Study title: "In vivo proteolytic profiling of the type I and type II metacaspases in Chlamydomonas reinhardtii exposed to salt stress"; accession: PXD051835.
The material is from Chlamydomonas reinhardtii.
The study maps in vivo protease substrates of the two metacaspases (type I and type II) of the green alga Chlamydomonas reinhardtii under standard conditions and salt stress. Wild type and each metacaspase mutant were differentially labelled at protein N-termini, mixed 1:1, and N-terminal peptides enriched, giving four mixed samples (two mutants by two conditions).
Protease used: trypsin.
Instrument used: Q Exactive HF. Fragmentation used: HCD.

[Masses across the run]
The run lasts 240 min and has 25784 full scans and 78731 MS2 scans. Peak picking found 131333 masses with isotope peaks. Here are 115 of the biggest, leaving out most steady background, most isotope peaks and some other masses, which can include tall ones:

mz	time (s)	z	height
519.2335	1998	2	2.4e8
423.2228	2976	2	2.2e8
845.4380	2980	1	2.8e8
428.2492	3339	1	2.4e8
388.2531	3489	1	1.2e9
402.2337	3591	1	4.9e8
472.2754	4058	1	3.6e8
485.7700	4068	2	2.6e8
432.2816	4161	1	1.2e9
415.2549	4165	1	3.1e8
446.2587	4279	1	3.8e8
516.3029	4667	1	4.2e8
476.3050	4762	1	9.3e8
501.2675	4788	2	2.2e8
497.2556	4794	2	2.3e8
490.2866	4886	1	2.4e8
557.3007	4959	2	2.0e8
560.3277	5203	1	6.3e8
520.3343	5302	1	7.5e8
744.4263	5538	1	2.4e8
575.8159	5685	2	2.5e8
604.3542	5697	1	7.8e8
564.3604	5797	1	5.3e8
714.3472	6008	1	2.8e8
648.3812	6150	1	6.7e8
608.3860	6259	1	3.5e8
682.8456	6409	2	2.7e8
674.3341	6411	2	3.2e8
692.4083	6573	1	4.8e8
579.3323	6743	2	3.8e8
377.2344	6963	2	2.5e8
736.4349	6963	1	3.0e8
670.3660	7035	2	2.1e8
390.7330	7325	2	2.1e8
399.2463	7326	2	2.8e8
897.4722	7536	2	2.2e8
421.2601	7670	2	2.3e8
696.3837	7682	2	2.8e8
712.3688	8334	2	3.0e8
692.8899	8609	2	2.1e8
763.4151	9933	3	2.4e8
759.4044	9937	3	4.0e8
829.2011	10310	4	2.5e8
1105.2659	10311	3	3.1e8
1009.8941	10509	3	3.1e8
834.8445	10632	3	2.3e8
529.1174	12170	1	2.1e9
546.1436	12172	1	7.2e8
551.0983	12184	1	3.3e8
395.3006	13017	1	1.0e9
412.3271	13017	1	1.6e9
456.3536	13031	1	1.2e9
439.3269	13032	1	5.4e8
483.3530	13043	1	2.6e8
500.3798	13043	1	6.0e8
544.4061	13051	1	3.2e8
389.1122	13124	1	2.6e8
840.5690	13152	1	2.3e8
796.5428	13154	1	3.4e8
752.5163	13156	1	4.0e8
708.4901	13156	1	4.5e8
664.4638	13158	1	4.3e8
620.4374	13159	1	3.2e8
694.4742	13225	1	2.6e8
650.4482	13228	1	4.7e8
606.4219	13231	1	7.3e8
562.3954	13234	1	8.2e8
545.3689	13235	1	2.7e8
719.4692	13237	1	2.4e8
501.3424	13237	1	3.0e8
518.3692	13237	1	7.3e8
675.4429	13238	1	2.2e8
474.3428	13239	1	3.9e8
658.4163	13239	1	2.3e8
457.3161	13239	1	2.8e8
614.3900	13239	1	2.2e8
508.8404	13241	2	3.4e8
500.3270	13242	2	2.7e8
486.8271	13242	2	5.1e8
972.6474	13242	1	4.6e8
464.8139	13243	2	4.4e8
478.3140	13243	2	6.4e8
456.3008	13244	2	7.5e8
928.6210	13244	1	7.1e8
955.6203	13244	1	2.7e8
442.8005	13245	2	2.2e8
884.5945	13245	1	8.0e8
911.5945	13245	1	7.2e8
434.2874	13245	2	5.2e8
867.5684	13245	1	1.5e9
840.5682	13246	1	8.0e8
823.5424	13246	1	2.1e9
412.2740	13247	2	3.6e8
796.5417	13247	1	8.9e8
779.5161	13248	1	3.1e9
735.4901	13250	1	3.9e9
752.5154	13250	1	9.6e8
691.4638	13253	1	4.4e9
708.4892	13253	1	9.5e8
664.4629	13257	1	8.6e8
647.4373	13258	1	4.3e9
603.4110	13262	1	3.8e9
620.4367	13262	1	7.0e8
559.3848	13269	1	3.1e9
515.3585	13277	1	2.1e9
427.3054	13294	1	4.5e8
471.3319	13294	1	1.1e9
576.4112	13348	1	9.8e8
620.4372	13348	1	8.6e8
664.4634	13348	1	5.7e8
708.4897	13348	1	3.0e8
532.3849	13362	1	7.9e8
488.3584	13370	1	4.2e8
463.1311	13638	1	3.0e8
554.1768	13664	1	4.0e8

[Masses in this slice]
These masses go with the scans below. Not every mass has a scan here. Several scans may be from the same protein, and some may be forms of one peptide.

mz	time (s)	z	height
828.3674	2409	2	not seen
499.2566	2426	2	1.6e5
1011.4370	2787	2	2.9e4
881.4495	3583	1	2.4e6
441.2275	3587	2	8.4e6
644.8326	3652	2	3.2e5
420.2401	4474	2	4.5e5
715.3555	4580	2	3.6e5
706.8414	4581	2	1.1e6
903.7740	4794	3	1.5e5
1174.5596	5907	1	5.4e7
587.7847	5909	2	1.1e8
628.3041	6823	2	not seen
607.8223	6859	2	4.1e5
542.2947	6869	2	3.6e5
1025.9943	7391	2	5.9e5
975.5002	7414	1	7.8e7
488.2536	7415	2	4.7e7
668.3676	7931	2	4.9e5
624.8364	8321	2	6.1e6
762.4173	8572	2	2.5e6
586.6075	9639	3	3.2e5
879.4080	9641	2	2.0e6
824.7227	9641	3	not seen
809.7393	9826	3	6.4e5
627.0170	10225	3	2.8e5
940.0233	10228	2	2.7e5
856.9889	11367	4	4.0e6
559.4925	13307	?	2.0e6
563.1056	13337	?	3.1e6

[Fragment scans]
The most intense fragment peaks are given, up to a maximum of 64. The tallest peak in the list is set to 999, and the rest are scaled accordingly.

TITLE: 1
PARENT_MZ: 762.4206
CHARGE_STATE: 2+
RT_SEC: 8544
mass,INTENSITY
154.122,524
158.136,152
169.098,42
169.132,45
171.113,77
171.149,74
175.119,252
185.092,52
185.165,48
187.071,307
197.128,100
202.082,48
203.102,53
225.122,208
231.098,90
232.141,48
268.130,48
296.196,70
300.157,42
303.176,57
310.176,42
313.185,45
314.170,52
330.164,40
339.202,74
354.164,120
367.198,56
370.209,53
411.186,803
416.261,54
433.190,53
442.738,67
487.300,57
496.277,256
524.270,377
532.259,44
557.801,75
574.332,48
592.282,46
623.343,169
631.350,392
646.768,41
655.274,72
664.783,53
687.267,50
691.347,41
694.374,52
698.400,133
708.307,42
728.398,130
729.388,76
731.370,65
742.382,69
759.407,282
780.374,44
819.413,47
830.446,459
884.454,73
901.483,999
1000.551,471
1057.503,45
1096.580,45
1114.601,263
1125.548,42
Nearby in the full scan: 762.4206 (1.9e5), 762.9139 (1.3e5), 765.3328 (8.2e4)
Sequence: [-17.0265]-QLEGLVAAQGSALQR
Conf.: 90%
Alternative assignments: n/a
Fragment matches: y9+ (901.483); b4+ (411.186); y10+ (1000.551); y8+ (830.446); y6+ (631.350); b5+ (524.270); int EG (187.071); y7+ (759.407); a5+ (496.277); y1+ (175.119); b2+ (225.122); b6+ (623.343); b3+ (354.164); a2+ (197.128); int GL (171.113); y9-NH3+ (884.454); y7-NH3+ (742.382); y9-NH3++ (442.738); y2+ (303.176); y4+ (487.300); y3+ (416.261); int VAAQ (370.209); b7+ (694.374); y5+ (574.332); int ALQ (313.185); int LEG (300.157)

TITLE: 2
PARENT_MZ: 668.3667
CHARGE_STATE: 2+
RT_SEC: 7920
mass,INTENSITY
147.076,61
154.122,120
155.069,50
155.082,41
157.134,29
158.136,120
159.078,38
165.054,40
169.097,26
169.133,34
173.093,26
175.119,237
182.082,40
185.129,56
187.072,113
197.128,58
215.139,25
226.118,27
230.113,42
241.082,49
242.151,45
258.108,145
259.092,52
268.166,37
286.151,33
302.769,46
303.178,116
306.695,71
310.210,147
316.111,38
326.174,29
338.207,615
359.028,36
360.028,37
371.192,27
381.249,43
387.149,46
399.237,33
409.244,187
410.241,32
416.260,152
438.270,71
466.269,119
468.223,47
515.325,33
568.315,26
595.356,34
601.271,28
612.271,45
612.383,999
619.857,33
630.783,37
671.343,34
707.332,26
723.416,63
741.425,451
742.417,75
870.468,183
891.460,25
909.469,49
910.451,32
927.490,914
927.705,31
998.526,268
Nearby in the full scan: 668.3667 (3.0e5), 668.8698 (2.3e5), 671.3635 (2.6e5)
Sequence: [-17.0265]-QLLAGEEPVLQR
Conf.: 99%
Alternative assignments: n/a
Fragment matches: y5+ (612.383); y8+ (927.490); b3+ (338.207); y6+ (741.425); y9+ (998.526); y1+ (175.119); b4+ (409.244); y7+ (870.468); y3+ (416.260); a3+ (310.210); int AGE (258.108); b5+ (466.269); y2+ (303.178); int GE (187.072); a5+ (438.270); y6-H2O+ (723.416); a2+ (197.128); int LA (185.129); int EE (259.092); int EE-H2O (241.082); int AGEE (387.149); int LQ (242.151); a4+ (381.249); int GE-CO (159.078); int GEE (316.111); y5-NH3+ (595.356); y4+ (515.325); y3-NH3+ (399.237); y2-NH3+ (286.151); int LA-CO (157.134); int LAGE (371.192)

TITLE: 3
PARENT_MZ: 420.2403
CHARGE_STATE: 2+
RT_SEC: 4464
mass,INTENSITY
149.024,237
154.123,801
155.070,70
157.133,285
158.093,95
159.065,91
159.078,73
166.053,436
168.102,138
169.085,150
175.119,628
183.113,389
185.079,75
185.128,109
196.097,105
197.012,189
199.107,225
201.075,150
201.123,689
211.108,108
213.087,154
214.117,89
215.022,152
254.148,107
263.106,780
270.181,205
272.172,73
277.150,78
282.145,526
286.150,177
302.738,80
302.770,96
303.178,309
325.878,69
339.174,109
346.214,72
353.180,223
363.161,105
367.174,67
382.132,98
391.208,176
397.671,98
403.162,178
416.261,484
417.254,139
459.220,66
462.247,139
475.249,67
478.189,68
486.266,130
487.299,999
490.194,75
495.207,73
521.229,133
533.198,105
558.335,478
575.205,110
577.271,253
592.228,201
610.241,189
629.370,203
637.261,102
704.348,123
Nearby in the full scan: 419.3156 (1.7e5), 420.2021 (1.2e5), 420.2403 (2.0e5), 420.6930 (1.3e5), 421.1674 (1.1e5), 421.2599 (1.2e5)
Sequence: [-17.0265]-QVAAALQR
Conf.: 99%
Alternative assignments: n/a
Fragment matches: y4+ (487.299); y1+ (175.119); b3+ (282.145); y3+ (416.261); y5+ (558.335); a2+ (183.113); y2+ (303.178); b4+ (353.180); y6+ (629.370); y2-NH3+ (286.150); b2+ (211.108); a3+ (254.148); y1-NH3+ (158.093); int AAA (214.117)

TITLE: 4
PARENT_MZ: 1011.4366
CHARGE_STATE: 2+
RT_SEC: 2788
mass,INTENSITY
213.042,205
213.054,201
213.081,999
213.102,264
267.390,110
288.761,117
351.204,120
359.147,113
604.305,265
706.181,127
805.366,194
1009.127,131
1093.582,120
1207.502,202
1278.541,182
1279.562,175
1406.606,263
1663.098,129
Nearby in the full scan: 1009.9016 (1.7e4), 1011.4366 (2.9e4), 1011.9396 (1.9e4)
Sequence: DESGGGLGAAGSEEGGSPSTSGR
Conf.: 60%
Alternative assignments: n/a
Fragment matches: y6+ (604.305); y16+ (1406.606); y13+ (1207.502); y9+ (805.366); y14+ (1278.541)

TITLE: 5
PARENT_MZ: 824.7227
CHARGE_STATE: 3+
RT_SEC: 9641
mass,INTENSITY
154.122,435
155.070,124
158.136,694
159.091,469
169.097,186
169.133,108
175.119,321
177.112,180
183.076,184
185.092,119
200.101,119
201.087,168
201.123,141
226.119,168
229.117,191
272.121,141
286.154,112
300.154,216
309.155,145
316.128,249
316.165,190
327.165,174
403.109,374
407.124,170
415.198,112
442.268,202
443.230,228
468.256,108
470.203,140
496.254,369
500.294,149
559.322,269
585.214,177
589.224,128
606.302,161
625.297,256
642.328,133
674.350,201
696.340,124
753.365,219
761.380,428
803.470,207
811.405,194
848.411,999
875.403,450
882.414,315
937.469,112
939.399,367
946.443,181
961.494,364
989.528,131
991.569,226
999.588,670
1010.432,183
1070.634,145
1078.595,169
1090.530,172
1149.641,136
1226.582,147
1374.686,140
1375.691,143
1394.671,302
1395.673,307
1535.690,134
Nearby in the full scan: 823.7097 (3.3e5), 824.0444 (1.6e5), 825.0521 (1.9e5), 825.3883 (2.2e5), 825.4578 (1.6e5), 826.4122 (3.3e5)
Sequence: [-17.0265]-QVVWEAQLGGSDEELSSDAELAR
Conf.: 99%
Alternative assignments: n/a
Fragment matches: y8+ (848.411); Imm-W (159.091); y7+ (761.380); b4+ (496.254); y9+ (961.494); y1+ (175.119); y5+ (559.322); b5+ (625.297); y6+ (674.350); y10+ (1090.530); y15+ (1535.690); b6+ (696.340); b8+ (937.469); int VWE (415.198)

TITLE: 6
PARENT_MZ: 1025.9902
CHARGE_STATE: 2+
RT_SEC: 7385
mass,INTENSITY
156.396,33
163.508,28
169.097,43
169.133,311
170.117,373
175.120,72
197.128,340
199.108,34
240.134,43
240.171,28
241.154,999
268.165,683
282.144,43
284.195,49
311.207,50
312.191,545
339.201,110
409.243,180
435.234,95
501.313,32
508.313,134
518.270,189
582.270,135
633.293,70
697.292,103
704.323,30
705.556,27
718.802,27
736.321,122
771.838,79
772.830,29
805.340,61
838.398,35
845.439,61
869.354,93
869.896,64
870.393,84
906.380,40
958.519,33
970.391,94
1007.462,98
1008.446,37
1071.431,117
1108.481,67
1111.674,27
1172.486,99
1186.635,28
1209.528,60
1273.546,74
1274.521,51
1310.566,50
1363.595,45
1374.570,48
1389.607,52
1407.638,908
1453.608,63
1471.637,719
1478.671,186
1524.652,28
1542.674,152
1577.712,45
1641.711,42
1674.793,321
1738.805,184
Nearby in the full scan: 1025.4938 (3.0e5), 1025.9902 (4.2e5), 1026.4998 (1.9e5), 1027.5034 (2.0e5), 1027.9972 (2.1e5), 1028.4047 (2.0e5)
Sequence: AVAAPVAPTTTTTGDDM[+15.9949]PYR
Conf.: 99%
Alternative assignments: n/a
Fragment matches: y13-CH4SO+ (1407.638); y13+ (1471.637); int APV (268.165); y16-CH4SO+ (1674.793); y4-CH4SO+ (518.270); y14-CH4SO+ (1478.671); y16+ (1738.805); y14+ (1542.674); y4+ (582.270); y13++ (736.321); y9+ (1071.431); int VAAP (339.201); y5+ (697.292); y10+ (1172.486); y3+ (435.234); y8+ (970.391); y7+ (869.354); y16++ 13C (870.393); y14++ (771.838); y11+ (1273.546); y1+ (175.120); y5-CH4SO+ (633.293); y10-CH4SO+ (1108.481); y16++ (869.896); y13-H2O+ (1453.608); y11-CH4SO+ (1209.528); y12+ (1374.570); int AAP (240.134); y15+ (1641.711); y13-CH4SO++ (704.323); y14-H2O+ (1524.652)

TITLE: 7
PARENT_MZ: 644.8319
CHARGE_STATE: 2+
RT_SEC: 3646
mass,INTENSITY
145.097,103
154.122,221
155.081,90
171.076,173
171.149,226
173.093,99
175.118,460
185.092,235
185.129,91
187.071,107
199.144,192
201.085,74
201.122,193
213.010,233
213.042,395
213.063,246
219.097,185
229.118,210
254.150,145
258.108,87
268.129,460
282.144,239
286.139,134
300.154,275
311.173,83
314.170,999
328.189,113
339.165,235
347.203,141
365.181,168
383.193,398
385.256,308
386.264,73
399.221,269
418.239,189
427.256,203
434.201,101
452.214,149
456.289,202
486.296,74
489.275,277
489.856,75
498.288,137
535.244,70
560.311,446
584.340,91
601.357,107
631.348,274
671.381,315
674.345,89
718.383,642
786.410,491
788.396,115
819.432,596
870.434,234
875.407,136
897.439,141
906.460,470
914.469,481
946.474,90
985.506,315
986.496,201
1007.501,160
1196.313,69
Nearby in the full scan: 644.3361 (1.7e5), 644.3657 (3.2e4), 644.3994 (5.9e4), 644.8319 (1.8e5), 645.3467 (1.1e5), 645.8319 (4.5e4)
Sequence: [-17.0265]-QAVTSTSAAAAATR
Conf.: 99%
Alternative assignments: n/a
Fragment matches: y8+ (718.383); y9+ (819.432); y10+ (906.460); y1+ (175.118); y6+ (560.311); b4+ (383.193); y5+ (489.275); y7+ (631.348); b3+ (282.144); y4+ (418.239); b4-H2O+ (365.181); y11+ (1007.501); b5-H2O+ (452.214); a3+ (254.150); y3+ (347.203); a2+ (155.081)

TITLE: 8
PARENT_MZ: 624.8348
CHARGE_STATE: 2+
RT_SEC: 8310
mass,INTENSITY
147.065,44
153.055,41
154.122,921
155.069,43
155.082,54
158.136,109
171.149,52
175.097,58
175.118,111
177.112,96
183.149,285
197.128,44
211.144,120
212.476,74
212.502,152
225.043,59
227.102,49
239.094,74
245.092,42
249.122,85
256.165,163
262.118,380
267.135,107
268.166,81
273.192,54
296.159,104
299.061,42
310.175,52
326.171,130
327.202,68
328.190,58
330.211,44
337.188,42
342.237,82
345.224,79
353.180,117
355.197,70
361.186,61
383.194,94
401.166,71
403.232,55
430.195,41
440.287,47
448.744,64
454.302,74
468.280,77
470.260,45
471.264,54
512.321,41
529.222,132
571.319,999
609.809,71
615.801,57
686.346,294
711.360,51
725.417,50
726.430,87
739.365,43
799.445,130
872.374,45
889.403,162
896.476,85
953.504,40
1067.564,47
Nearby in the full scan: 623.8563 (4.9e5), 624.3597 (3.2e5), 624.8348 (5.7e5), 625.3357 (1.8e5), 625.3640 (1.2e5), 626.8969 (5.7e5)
Sequence: [-17.0265]-QLAGPLDPELGR
Conf.: 99%
Alternative assignments: n/a
Fragment matches: y5+ (571.319); y6+ (686.346); int PLD (326.171); b4+ (353.180); y1+ (175.118); b3+ (296.159); int GPLD (383.194); y8+ (896.476); a3+ (268.166); y3+ (345.224); y8++ (448.744); a2+ (197.128); y9+ (953.504)

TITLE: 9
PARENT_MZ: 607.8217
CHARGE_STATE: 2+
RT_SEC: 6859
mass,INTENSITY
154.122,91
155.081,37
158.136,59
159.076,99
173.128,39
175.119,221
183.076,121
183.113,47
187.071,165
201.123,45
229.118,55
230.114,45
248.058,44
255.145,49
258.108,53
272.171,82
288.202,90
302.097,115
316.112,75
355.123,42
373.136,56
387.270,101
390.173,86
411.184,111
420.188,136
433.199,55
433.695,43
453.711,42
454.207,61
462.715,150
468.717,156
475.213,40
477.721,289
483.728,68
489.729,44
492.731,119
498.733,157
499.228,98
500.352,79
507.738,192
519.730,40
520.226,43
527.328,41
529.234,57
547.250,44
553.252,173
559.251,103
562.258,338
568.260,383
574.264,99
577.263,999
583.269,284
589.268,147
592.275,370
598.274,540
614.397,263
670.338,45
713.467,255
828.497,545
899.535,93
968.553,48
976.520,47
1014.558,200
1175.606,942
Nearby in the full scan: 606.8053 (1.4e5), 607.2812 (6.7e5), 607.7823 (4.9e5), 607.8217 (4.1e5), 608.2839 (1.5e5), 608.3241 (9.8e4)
Sequence: [+42.0106]-SADADVNLVIR
Conf.: 99%
Alternative assignments: n/a
Fragment matches: y7+ (828.497); y5+ (614.397); y6+ (713.467); y1+ (175.119); y9+ (1014.558); b2-H2O+ (183.076); int DAD (302.097); y3+ (387.270); y8+ (899.535); y2+ (288.202); y4+ (500.352); b3+ (316.112); int ADAD (373.136); int ADA (258.108)

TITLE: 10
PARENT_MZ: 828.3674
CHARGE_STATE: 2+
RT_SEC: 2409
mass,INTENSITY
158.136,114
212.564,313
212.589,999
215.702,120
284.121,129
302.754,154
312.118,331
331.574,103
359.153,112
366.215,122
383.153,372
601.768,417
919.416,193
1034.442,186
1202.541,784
Sequence: [-17.0265]-QEAAAPADGGQDTAAGSR
Conf.: 90%
Alternative assignments: n/a
Fragment matches: y13+ (1202.541); y13++ (601.768); b4+ (383.153); b3+ (312.118); y10+ (919.416); y11+ (1034.442); a3+ (284.121); int DTAA (359.153)

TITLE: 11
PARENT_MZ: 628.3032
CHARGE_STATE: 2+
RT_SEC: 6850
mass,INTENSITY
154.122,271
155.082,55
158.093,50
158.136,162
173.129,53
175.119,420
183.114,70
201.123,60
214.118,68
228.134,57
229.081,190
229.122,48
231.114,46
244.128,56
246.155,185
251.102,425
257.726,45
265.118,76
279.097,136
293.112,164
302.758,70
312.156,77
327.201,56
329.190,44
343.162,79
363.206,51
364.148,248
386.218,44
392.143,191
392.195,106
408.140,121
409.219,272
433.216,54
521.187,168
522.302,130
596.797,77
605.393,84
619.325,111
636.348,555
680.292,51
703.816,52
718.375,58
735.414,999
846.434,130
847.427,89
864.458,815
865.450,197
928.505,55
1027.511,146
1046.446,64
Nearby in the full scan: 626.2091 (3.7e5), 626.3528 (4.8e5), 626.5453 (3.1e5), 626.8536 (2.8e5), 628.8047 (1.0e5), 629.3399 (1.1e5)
Sequence: [+42.0106]-ADYEVNLYAR
Conf.: 99%
Alternative assignments: n/a
Fragment matches: y6+ (735.414); y7+ (864.458); y5+ (636.348); int DY-CO (251.102); y1+ (175.119); y3+ (409.219); a3+ (364.148); b3+ (392.143); b2+ (229.081); y2+ (246.155); b4+ (521.187); int YE (293.112); y8+ (1027.511); int DY (279.097); y4+ (522.302); int DYE (408.140); y5-NH3+ (619.325); y3-NH3+ (392.195); y7-NH3+ (847.427); int EVN (343.162); int YE-CO (265.118); int VN (214.118); int NL (228.134); int VNL (327.201); y1-NH3+ (158.093)

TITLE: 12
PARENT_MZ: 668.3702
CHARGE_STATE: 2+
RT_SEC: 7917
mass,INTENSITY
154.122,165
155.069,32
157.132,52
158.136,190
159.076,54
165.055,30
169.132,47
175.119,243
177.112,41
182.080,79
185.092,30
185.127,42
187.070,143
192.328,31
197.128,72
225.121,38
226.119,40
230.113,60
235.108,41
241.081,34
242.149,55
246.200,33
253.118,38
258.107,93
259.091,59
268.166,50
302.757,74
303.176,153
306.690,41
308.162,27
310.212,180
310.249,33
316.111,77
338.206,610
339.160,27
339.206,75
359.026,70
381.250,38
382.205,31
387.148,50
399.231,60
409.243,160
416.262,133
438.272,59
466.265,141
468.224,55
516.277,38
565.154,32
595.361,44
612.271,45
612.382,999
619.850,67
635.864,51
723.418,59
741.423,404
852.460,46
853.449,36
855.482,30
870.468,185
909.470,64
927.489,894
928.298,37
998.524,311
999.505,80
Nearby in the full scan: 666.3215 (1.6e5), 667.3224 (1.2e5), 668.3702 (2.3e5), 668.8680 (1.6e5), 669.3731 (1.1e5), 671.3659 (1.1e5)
Same precursor as scan 2 and at about the same time. Recurring here: that scan's y1+, y2+, y3+, y5+, y6+, y7+, y8+ and y9+.
Sequence: [-17.0265]-QLLAGEEPVLQR
Conf.: 99%
Alternative assignments: n/a
Fragment matches: y5+ (612.382); y8+ (927.489); b3+ (338.206); y6+ (741.423); y9+ (998.524); y1+ (175.119); y7+ (870.468); a3+ (310.212); b4+ (409.243); y2+ (303.176); int GE (187.070); b5+ (466.265); y3+ (416.262); int AGE (258.107); int GEE (316.111); a2+ (197.128); y8-H2O+ (909.470); y3-NH3+ (399.231); a5+ (438.272); y6-H2O+ (723.418); int EE (259.091); int LQ (242.149); int GE-CO (159.076); int LA-CO (157.132); int AGEE (387.148); y7-H2O+ (852.460); y5-NH3+ (595.361); int LA (185.127); a4+ (381.250); b2+ (225.121); int EE-H2O (241.081)

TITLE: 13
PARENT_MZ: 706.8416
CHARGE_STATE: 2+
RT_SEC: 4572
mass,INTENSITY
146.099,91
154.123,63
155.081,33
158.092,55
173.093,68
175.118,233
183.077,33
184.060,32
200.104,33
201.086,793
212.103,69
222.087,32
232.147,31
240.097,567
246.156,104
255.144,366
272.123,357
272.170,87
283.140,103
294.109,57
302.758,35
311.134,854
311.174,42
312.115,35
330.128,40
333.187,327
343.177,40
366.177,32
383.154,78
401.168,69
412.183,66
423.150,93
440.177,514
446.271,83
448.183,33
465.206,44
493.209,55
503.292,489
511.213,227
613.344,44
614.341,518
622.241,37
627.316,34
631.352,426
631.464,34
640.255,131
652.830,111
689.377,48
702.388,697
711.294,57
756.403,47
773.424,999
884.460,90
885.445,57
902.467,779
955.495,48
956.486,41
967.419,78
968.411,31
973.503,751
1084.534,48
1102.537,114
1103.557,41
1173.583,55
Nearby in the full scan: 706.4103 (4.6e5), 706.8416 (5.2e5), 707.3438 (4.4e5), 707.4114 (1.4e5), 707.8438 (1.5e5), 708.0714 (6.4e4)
Sequence: [-17.0265]-QQAEAEAAQGLSAR
Conf.: 99%
Alternative assignments: n/a
Fragment matches: y8+ (773.424); b3+ (311.134); int AE (201.086); y9+ (902.467); y10+ (973.503); y7+ (702.388); b2+ (240.097); b4+ (440.177); y5+ (503.292); y6+ (631.352); int AEA (272.123); y3+ (333.187); y1+ (175.118); b5+ (511.213); b6+ (640.255); y11+ (1102.537); y2+ (246.156); a3+ (283.140); b4-NH3+ (423.150); y9-H2O+ (884.460); y4+ (446.271); int AEAE (401.168); a2+ (212.103); int AE-CO (173.093); a4+ (412.183); y9-NH3+ (885.445); b3-NH3+ (294.109); b7+ (711.294); y12+ (1173.583); y1-NH3+ (158.092); y11-H2O+ (1084.534); y10-H2O+ (955.495); y8-NH3+ (756.403); y6-H2O+ (613.344); y10-NH3+ (956.486); int EAE (330.128); b6-H2O+ (622.241); int AE-H2O (183.077); int QA (200.104); b2-H2O+ (222.087)

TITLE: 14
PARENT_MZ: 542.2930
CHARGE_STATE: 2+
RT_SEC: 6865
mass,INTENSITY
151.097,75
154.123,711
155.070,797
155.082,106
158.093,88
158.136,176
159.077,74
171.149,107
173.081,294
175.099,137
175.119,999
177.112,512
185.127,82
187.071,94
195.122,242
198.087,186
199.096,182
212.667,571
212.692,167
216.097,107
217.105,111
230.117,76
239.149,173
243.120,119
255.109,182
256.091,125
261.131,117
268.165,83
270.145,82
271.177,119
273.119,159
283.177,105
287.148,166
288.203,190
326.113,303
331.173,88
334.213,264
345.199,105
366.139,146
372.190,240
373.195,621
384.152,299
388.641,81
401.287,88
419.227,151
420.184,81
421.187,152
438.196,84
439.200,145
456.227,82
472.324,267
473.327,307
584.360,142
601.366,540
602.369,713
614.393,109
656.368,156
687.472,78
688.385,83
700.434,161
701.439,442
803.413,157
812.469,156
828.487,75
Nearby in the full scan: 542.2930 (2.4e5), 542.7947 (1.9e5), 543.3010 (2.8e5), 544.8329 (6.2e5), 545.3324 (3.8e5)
Sequence: [-17.0265]-QGSQVEALIR
Conf.: 99%
Alternative assignments: n/a
Fragment matches: y1+ (175.119); y5+ (601.366); b4+ (384.152); y4+ (472.324); y2+ (288.203); int GSQ-H2O (255.109); y6+ (700.434); int GSQ (273.119); b4-H2O+ (366.139); b3+ (256.091); y2-NH3+ (271.177); y1-NH3+ (158.093); y3+ (401.287); y7+ (828.487)

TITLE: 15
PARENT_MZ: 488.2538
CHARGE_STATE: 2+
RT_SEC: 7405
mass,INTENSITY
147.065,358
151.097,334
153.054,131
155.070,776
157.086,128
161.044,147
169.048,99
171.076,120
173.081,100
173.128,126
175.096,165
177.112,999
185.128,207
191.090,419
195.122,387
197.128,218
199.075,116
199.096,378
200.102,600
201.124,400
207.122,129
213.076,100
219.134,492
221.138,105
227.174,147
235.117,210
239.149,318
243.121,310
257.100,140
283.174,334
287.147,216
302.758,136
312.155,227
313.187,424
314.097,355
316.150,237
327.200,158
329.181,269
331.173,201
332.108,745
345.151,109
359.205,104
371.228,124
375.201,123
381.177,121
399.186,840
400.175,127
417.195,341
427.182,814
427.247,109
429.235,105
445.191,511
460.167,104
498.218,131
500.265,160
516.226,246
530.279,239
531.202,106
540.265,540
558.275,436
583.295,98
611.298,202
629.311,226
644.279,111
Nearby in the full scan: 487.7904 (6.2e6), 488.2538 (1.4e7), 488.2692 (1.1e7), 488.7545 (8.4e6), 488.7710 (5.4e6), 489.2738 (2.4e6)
Sequence: ESDILAQLS
Conf.: 99%
Alternative assignments: n/a
Fragment matches: b4-H2O+ (427.182); b3+ (332.108); b5-H2O+ (540.265); b4+ (445.191); y2+ (219.134); b5+ (558.275); int LAQ (313.187); y2-H2O+ (201.124); b3-H2O+ (314.097); a4+ (417.195); y3-H2O+ (329.181); a5+ (530.279); int SDI (316.150); b6+ (629.311); b6-H2O+ (611.298); int SDIL (429.235)

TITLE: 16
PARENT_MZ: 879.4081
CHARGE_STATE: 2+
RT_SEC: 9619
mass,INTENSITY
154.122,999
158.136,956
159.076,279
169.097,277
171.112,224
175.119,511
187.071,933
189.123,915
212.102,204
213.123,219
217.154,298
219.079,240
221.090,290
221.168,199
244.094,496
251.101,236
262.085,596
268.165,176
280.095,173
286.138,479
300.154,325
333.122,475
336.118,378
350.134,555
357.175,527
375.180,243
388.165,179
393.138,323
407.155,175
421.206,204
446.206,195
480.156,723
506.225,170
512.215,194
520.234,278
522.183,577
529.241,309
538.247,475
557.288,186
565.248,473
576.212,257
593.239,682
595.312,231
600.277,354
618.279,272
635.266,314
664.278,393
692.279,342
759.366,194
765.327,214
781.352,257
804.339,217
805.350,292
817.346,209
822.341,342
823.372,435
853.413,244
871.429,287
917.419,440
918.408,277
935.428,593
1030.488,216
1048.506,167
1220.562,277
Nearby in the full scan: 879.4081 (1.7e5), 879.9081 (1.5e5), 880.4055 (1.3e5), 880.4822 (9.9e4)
Sequence: AM[+15.9949]NM[+15.9949]IATGLLGDYGEGL
Conf.: 99%
Alternative assignments: n/a
Fragment matches: y2+ (189.123); b4+ (480.156); b5+ (593.239); b9+ (935.428); int YGE (350.134); y4-H2O+ (357.175); int GEG (244.094); int LGD (286.138); b3+ (333.122); y5+ (538.247); a5+ (565.248); b9-H2O+ (917.419); y8+ (823.372); b6+ (664.278); int GDY (336.118); b6-CH4SO+ (600.277); b8+ (822.341); y7-H2O+ (692.279); y3-H2O+ (300.154); int GDYG (393.138); y6-H2O+ (635.266); b5-CH4SO+ (529.241); b9-CH4SO+ (871.429); y5-H2O+ (520.234); b9-NH3+ (918.408); b12+ (1220.562); b5-NH3+ (576.212); b2+ (219.079); y2-H2O+ (171.112); b8-H2O+ (804.339); b10-H2O+ (1030.488); b7+ (765.327); int NM[+15.9949]IA (446.206); int YGEG (407.155); b10+ (1048.506)

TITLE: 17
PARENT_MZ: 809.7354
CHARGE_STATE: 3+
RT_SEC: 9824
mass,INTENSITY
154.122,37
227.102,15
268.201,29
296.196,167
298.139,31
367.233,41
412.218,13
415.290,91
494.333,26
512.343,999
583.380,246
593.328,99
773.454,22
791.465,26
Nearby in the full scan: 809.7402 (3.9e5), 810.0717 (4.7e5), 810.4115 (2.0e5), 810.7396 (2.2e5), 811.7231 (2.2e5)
Sequence: QVQGQLGEDLGVEAALEEEGVTR
Conf.: 60%
Alternative assignments: n/a
Fragment matches: nothing assigned

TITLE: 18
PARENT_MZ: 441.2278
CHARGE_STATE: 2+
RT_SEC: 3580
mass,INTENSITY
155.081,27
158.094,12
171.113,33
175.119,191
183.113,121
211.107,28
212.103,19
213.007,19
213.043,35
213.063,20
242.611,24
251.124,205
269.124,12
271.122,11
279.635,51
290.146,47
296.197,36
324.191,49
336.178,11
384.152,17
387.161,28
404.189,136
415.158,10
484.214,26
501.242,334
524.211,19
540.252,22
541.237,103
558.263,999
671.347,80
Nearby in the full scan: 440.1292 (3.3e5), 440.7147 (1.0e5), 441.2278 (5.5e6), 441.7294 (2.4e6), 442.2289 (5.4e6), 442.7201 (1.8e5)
Sequence: [-17.0265]-QVIGPNDR
Conf.: 99%
Alternative assignments: n/a
Fragment matches: y5+ (558.263); y4+ (501.242); y4++ (251.124); y1+ (175.119); y3+ (404.189); a2+ (183.113); y5-NH3+ (541.237); y6+ (671.347); y5++ (279.635); b3+ (324.191); y2+ (290.146); a3+ (296.197); int IG (171.113); b2+ (211.107); y3-NH3+ (387.161); int GP (155.081); y4-NH3+ (484.214); y4-NH3++ (242.611); y5-H2O+ (540.252); int PN (212.103); int GPND (384.152); int GPN (269.124); y1-NH3+ (158.094); y6++ (336.178); y5-NH3++ (271.122)

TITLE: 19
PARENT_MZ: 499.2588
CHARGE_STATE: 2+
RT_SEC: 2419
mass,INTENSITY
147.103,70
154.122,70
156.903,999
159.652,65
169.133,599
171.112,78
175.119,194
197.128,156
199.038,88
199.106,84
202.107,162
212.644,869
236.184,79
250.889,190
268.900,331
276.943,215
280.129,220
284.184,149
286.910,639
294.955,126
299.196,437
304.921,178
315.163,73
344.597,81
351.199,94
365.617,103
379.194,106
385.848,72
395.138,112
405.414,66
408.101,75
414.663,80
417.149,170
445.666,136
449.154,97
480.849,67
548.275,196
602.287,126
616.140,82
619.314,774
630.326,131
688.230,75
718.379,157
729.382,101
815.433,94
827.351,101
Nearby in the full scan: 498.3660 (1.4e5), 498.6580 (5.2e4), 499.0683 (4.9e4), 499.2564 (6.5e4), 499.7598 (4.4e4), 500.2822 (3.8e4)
Sequence: [-17.0265]-QAPVANTGTR
Conf.: 99%
Alternative assignments: n/a
Fragment matches: y6+ (619.314); b3+ (280.129); y5+ (548.275); y1+ (175.119); y7+ (718.379); y6-NH3+ (602.287); b4+ (379.194); y8+ (815.433); a4+ (351.199)

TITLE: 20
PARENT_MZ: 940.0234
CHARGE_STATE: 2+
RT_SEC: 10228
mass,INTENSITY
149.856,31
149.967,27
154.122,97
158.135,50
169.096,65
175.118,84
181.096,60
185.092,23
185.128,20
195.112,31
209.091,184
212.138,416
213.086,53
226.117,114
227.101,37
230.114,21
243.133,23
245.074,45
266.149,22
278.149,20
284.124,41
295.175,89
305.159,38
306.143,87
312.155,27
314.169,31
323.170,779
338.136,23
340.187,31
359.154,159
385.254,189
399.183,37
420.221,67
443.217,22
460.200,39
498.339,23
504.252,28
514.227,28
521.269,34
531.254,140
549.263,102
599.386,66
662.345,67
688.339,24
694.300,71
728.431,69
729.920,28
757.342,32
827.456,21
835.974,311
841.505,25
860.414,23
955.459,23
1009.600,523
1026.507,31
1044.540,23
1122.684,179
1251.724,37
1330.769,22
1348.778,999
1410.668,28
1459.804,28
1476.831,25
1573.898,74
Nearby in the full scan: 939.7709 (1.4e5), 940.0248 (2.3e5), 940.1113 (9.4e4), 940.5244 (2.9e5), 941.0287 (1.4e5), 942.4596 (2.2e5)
Sequence: [-17.0265]-QPPPQPELPAIETLPLR
Conf.: 99%
Alternative assignments: n/a
Fragment matches: y12+ (1348.778); int PPQ (323.170); y9+ (1009.600); y15++ (835.974); y3+ (385.254); b2+ (209.091); y10+ (1122.684); b5+ (531.254); int PQ (226.117); int PPQPE (549.263); b3+ (306.143); y1+ (175.118); y14+ (1573.898); y6+ (728.431); int PPQPEL (662.345); int PPPQ (420.221); y5+ (599.386); int PA (169.096); a2+ (181.096); y11+ (1251.724); int PE (227.101); b7+ (757.342); int PEL (340.187); int PP (195.112); int AIE (314.169); y13-NH3+ (1459.804); y13-H2O++ (729.920); b5-NH3+ (514.227); y7+ (841.505); y13+ (1476.831); int EL (243.133); y4+ (498.339); y12-H2O+ (1330.769); y15-NH3++ (827.456); a3+ (278.149); int AI (185.128)

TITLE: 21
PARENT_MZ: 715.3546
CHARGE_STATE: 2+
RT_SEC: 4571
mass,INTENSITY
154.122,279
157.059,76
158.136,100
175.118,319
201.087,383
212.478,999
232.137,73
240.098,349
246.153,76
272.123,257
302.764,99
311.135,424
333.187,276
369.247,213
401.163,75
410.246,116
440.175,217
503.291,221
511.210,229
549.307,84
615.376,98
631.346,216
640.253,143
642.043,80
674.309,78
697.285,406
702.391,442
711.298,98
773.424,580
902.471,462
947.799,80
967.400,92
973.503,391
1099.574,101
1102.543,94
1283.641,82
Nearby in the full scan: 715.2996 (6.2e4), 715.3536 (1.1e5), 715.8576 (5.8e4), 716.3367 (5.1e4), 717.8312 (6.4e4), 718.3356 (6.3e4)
Compared with scan 13, this peptide measures about 17.03 Da heavier. Shared peaks include scan 13's y3+, y5+, y6+, y7+, y8+, y9+, y10+ and y11+.
Sequence: QQAEAEAAQGLSAR
Conf.: 99%
Alternative assignments: n/a
Fragment matches: y8+ (773.424); y9+ (902.471); y7+ (702.391); b3-NH3+ (311.135); y10+ (973.503); int AE (201.087); b2-NH3+ (240.098); y1+ (175.118); y3+ (333.187); int AEA (272.123); b5-NH3+ (511.210); y5+ (503.291); b4-NH3+ (440.175); y6+ (631.346); b6-NH3+ (640.253); b7-NH3+ (711.298); y11+ (1102.543); b10-NH3+ (967.400); y2+ (246.153); int AEAE (401.163)

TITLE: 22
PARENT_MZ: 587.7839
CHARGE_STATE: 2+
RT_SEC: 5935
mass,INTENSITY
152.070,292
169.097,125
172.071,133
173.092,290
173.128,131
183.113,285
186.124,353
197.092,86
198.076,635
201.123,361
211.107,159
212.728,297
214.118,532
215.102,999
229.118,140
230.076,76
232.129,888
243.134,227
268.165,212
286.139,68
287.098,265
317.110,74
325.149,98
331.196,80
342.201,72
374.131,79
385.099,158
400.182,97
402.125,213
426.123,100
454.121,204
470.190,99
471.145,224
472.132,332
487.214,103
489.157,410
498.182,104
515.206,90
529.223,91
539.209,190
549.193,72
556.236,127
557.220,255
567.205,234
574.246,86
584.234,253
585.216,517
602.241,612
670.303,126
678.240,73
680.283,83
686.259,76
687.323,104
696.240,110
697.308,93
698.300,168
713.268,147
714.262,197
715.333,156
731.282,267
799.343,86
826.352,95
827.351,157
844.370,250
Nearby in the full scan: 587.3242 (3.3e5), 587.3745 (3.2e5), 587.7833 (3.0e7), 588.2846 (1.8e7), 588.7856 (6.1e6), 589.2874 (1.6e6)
Sequence: ISDNGDIEVNV
Conf.: 99%
Alternative assignments: n/a
Fragment matches: y2-NH3+ (215.102); y2+ (232.129); b6+ (602.241); y2-H2O+ (214.118); b6-NH3+ (585.216); b2+ (201.123); b2-H2O+ (183.113); int DNG (287.098); b6-H2O+ (584.234); b8+ (844.370); int DNGD (402.125); b7-NH3+ (698.300); a2+ (173.128); b5+ (487.214); b5-NH3+ (470.190); int NGDI (400.182); b8-H2O+ (826.352); b7-H2O+ (697.308); a6+ (574.246); y3+ (331.196); int SDNG (374.131); int SDN (317.110); int IEV (342.201); int GDI (286.139)

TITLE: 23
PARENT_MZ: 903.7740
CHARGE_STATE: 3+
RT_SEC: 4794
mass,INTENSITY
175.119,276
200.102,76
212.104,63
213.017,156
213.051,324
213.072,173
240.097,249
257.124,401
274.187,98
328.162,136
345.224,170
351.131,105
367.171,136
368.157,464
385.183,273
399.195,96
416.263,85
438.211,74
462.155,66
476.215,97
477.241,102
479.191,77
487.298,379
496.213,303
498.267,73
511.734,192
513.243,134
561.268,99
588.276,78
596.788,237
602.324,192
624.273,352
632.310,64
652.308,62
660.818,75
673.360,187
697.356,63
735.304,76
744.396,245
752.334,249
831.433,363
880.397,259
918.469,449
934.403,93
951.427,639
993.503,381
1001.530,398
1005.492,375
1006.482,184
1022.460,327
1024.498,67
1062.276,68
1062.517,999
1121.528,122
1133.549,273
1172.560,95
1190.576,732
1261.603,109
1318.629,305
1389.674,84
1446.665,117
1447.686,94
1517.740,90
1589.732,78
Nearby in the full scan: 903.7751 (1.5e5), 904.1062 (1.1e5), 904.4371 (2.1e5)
Sequence: [-17.0265]-QQQQQQQAAVAAGAGAGAGSSSAADAAAVR
Conf.: 99%
Alternative assignments: n/a
Fragment matches: y12+ (1062.517); y14+ (1190.576); b8+ (951.427); b3+ (368.157); y10+ (918.469); int QQ (257.124); y5+ (487.298); y11+ (1005.492); y9+ (831.433); b5+ (624.273); b9+ (1022.460); y16+ (1318.629); b4+ (496.213); y1+ (175.119); int QQQ (385.183); y13+ (1133.549); b7+ (880.397); b6+ (752.334); b2+ (240.097); y8+ (744.396); y6+ (602.324); y7+ (673.360); y3+ (345.224); int QQA (328.162); int QQQQ (513.243); b10+ (1121.528); y15+ (1261.603); b3-NH3+ (351.131); y2+ (274.187); int QQAA (399.195); y14-H2O+ (1172.560); b8-NH3+ (934.403); y19+ (1517.740); y4+ (416.263); y17+ (1389.674); b4-NH3+ (479.191); int QA (200.102); b6-NH3+ (735.304); a2+ (212.104)

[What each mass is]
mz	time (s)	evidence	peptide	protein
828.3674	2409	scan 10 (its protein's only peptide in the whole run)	[-17.0265]-QEAAAPADGGQDTAAGSR	Helicase C-terminal domain-containing protein (A0A2K3DQ37) (rests on one peptide)
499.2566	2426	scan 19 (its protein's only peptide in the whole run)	[-17.0265]-QAPVANTGTR	Uncharacterized protein (A0A2K3CYD6) (rests on one peptide)
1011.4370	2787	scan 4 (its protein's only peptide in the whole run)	DESGGGLGAAGSEEGGSPSTSGR (uncertain)	Lon N-terminal domain-containing protein (A0A2K3DD31), if the peptide is right (rests on one peptide)
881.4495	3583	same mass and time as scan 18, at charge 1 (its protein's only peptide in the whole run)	[-17.0265]-QVIGPNDR	threonine synthase (A8HZZ1) (rests on one peptide)
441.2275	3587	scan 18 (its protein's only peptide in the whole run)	[-17.0265]-QVIGPNDR	threonine synthase (A8HZZ1) (rests on one peptide)
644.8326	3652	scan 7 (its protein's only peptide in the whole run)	[-17.0265]-QAVTSTSAAAAATR	UBA domain-containing protein (A0A2K3DWZ1) (rests on one peptide)
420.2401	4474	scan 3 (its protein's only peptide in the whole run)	[-17.0265]-QVAAALQR	Uncharacterized protein (A0A2K3E7V1) (rests on one peptide)
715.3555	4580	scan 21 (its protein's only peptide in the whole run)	QQAEAEAAQGLSAR	Uncharacterized protein (A0A2K3DNT9) (rests on one peptide)
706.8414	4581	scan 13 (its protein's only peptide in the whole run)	[-17.0265]-QQAEAEAAQGLSAR	Uncharacterized protein (A0A2K3DNT9) (rests on one peptide)
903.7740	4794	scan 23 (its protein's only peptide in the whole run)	[-17.0265]-QQQQQQQAAVAAGAGAGAGSSSAADAAAVR	Uncharacterized protein (A0A2K3CXJ4) (rests on one peptide)
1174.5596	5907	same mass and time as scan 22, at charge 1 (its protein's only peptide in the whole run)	ISDNGDIEVNV	Uncharacterized protein (A8I9I9) (rests on one peptide)
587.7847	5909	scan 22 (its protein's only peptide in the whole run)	ISDNGDIEVNV	Uncharacterized protein (A8I9I9) (rests on one peptide)
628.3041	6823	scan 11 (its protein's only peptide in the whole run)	[+42.0106]-ADYEVNLYAR	CobW C-terminal domain-containing protein (A0A2K3DXD6) (rests on one peptide)
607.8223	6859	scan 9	[+42.0106]-SADADVNLVIR	Elongation factor 3 (A8ISZ1)
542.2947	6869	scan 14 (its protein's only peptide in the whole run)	[-17.0265]-QGSQVEALIR	SAM domain-containing protein (A0A2K3E531) (rests on one peptide)
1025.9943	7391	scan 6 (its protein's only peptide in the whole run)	AVAAPVAPTTTTTGDDM[+15.9949]PYR	Flavodoxin-like domain-containing protein (A0A2K3CSH6) (rests on one peptide)
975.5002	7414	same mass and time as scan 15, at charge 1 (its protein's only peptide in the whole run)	ESDILAQLS	20 kDa chaperonin, chloroplastic (A0A2K3DG79) (rests on one peptide)
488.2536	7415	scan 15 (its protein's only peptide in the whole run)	ESDILAQLS	20 kDa chaperonin, chloroplastic (A0A2K3DG79) (rests on one peptide)
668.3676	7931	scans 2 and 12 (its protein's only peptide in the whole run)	[-17.0265]-QLLAGEEPVLQR	Uncharacterized protein (A0A2K3E2R4) (rests on one peptide)
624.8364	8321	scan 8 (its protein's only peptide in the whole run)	[-17.0265]-QLAGPLDPELGR	Nucleoside diphosphate kinase (A8JGW5) (rests on one peptide)
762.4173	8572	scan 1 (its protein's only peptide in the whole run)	[-17.0265]-QLEGLVAAQGSALQR	non-specific serine/threonine protein kinase (A0A2K3DJ59) (rests on one peptide)
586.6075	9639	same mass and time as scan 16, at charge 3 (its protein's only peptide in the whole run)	AM[+15.9949]NM[+15.9949]IATGLLGDYGEGL	EF-hand domain-containing protein (A8I1J5) (rests on one peptide)
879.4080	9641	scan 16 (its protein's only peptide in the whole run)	AM[+15.9949]NM[+15.9949]IATGLLGDYGEGL	EF-hand domain-containing protein (A8I1J5) (rests on one peptide)
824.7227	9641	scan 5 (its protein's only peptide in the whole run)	[-17.0265]-QVVWEAQLGGSDEELSSDAELAR	Uncharacterized protein (A0A2K3D540) (rests on one peptide)
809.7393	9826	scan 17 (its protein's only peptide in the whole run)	QVQGQLGEDLGVEAALEEEGVTR (uncertain)	Glycoside hydrolase (A0A2K3DX29), if the peptide is right (rests on one peptide)
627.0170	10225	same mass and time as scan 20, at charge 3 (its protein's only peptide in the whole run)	[-17.0265]-QPPPQPELPAIETLPLR	CPC1 (rests on one peptide)
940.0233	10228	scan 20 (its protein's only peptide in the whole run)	[-17.0265]-QPPPQPELPAIETLPLR	CPC1 (rests on one peptide)
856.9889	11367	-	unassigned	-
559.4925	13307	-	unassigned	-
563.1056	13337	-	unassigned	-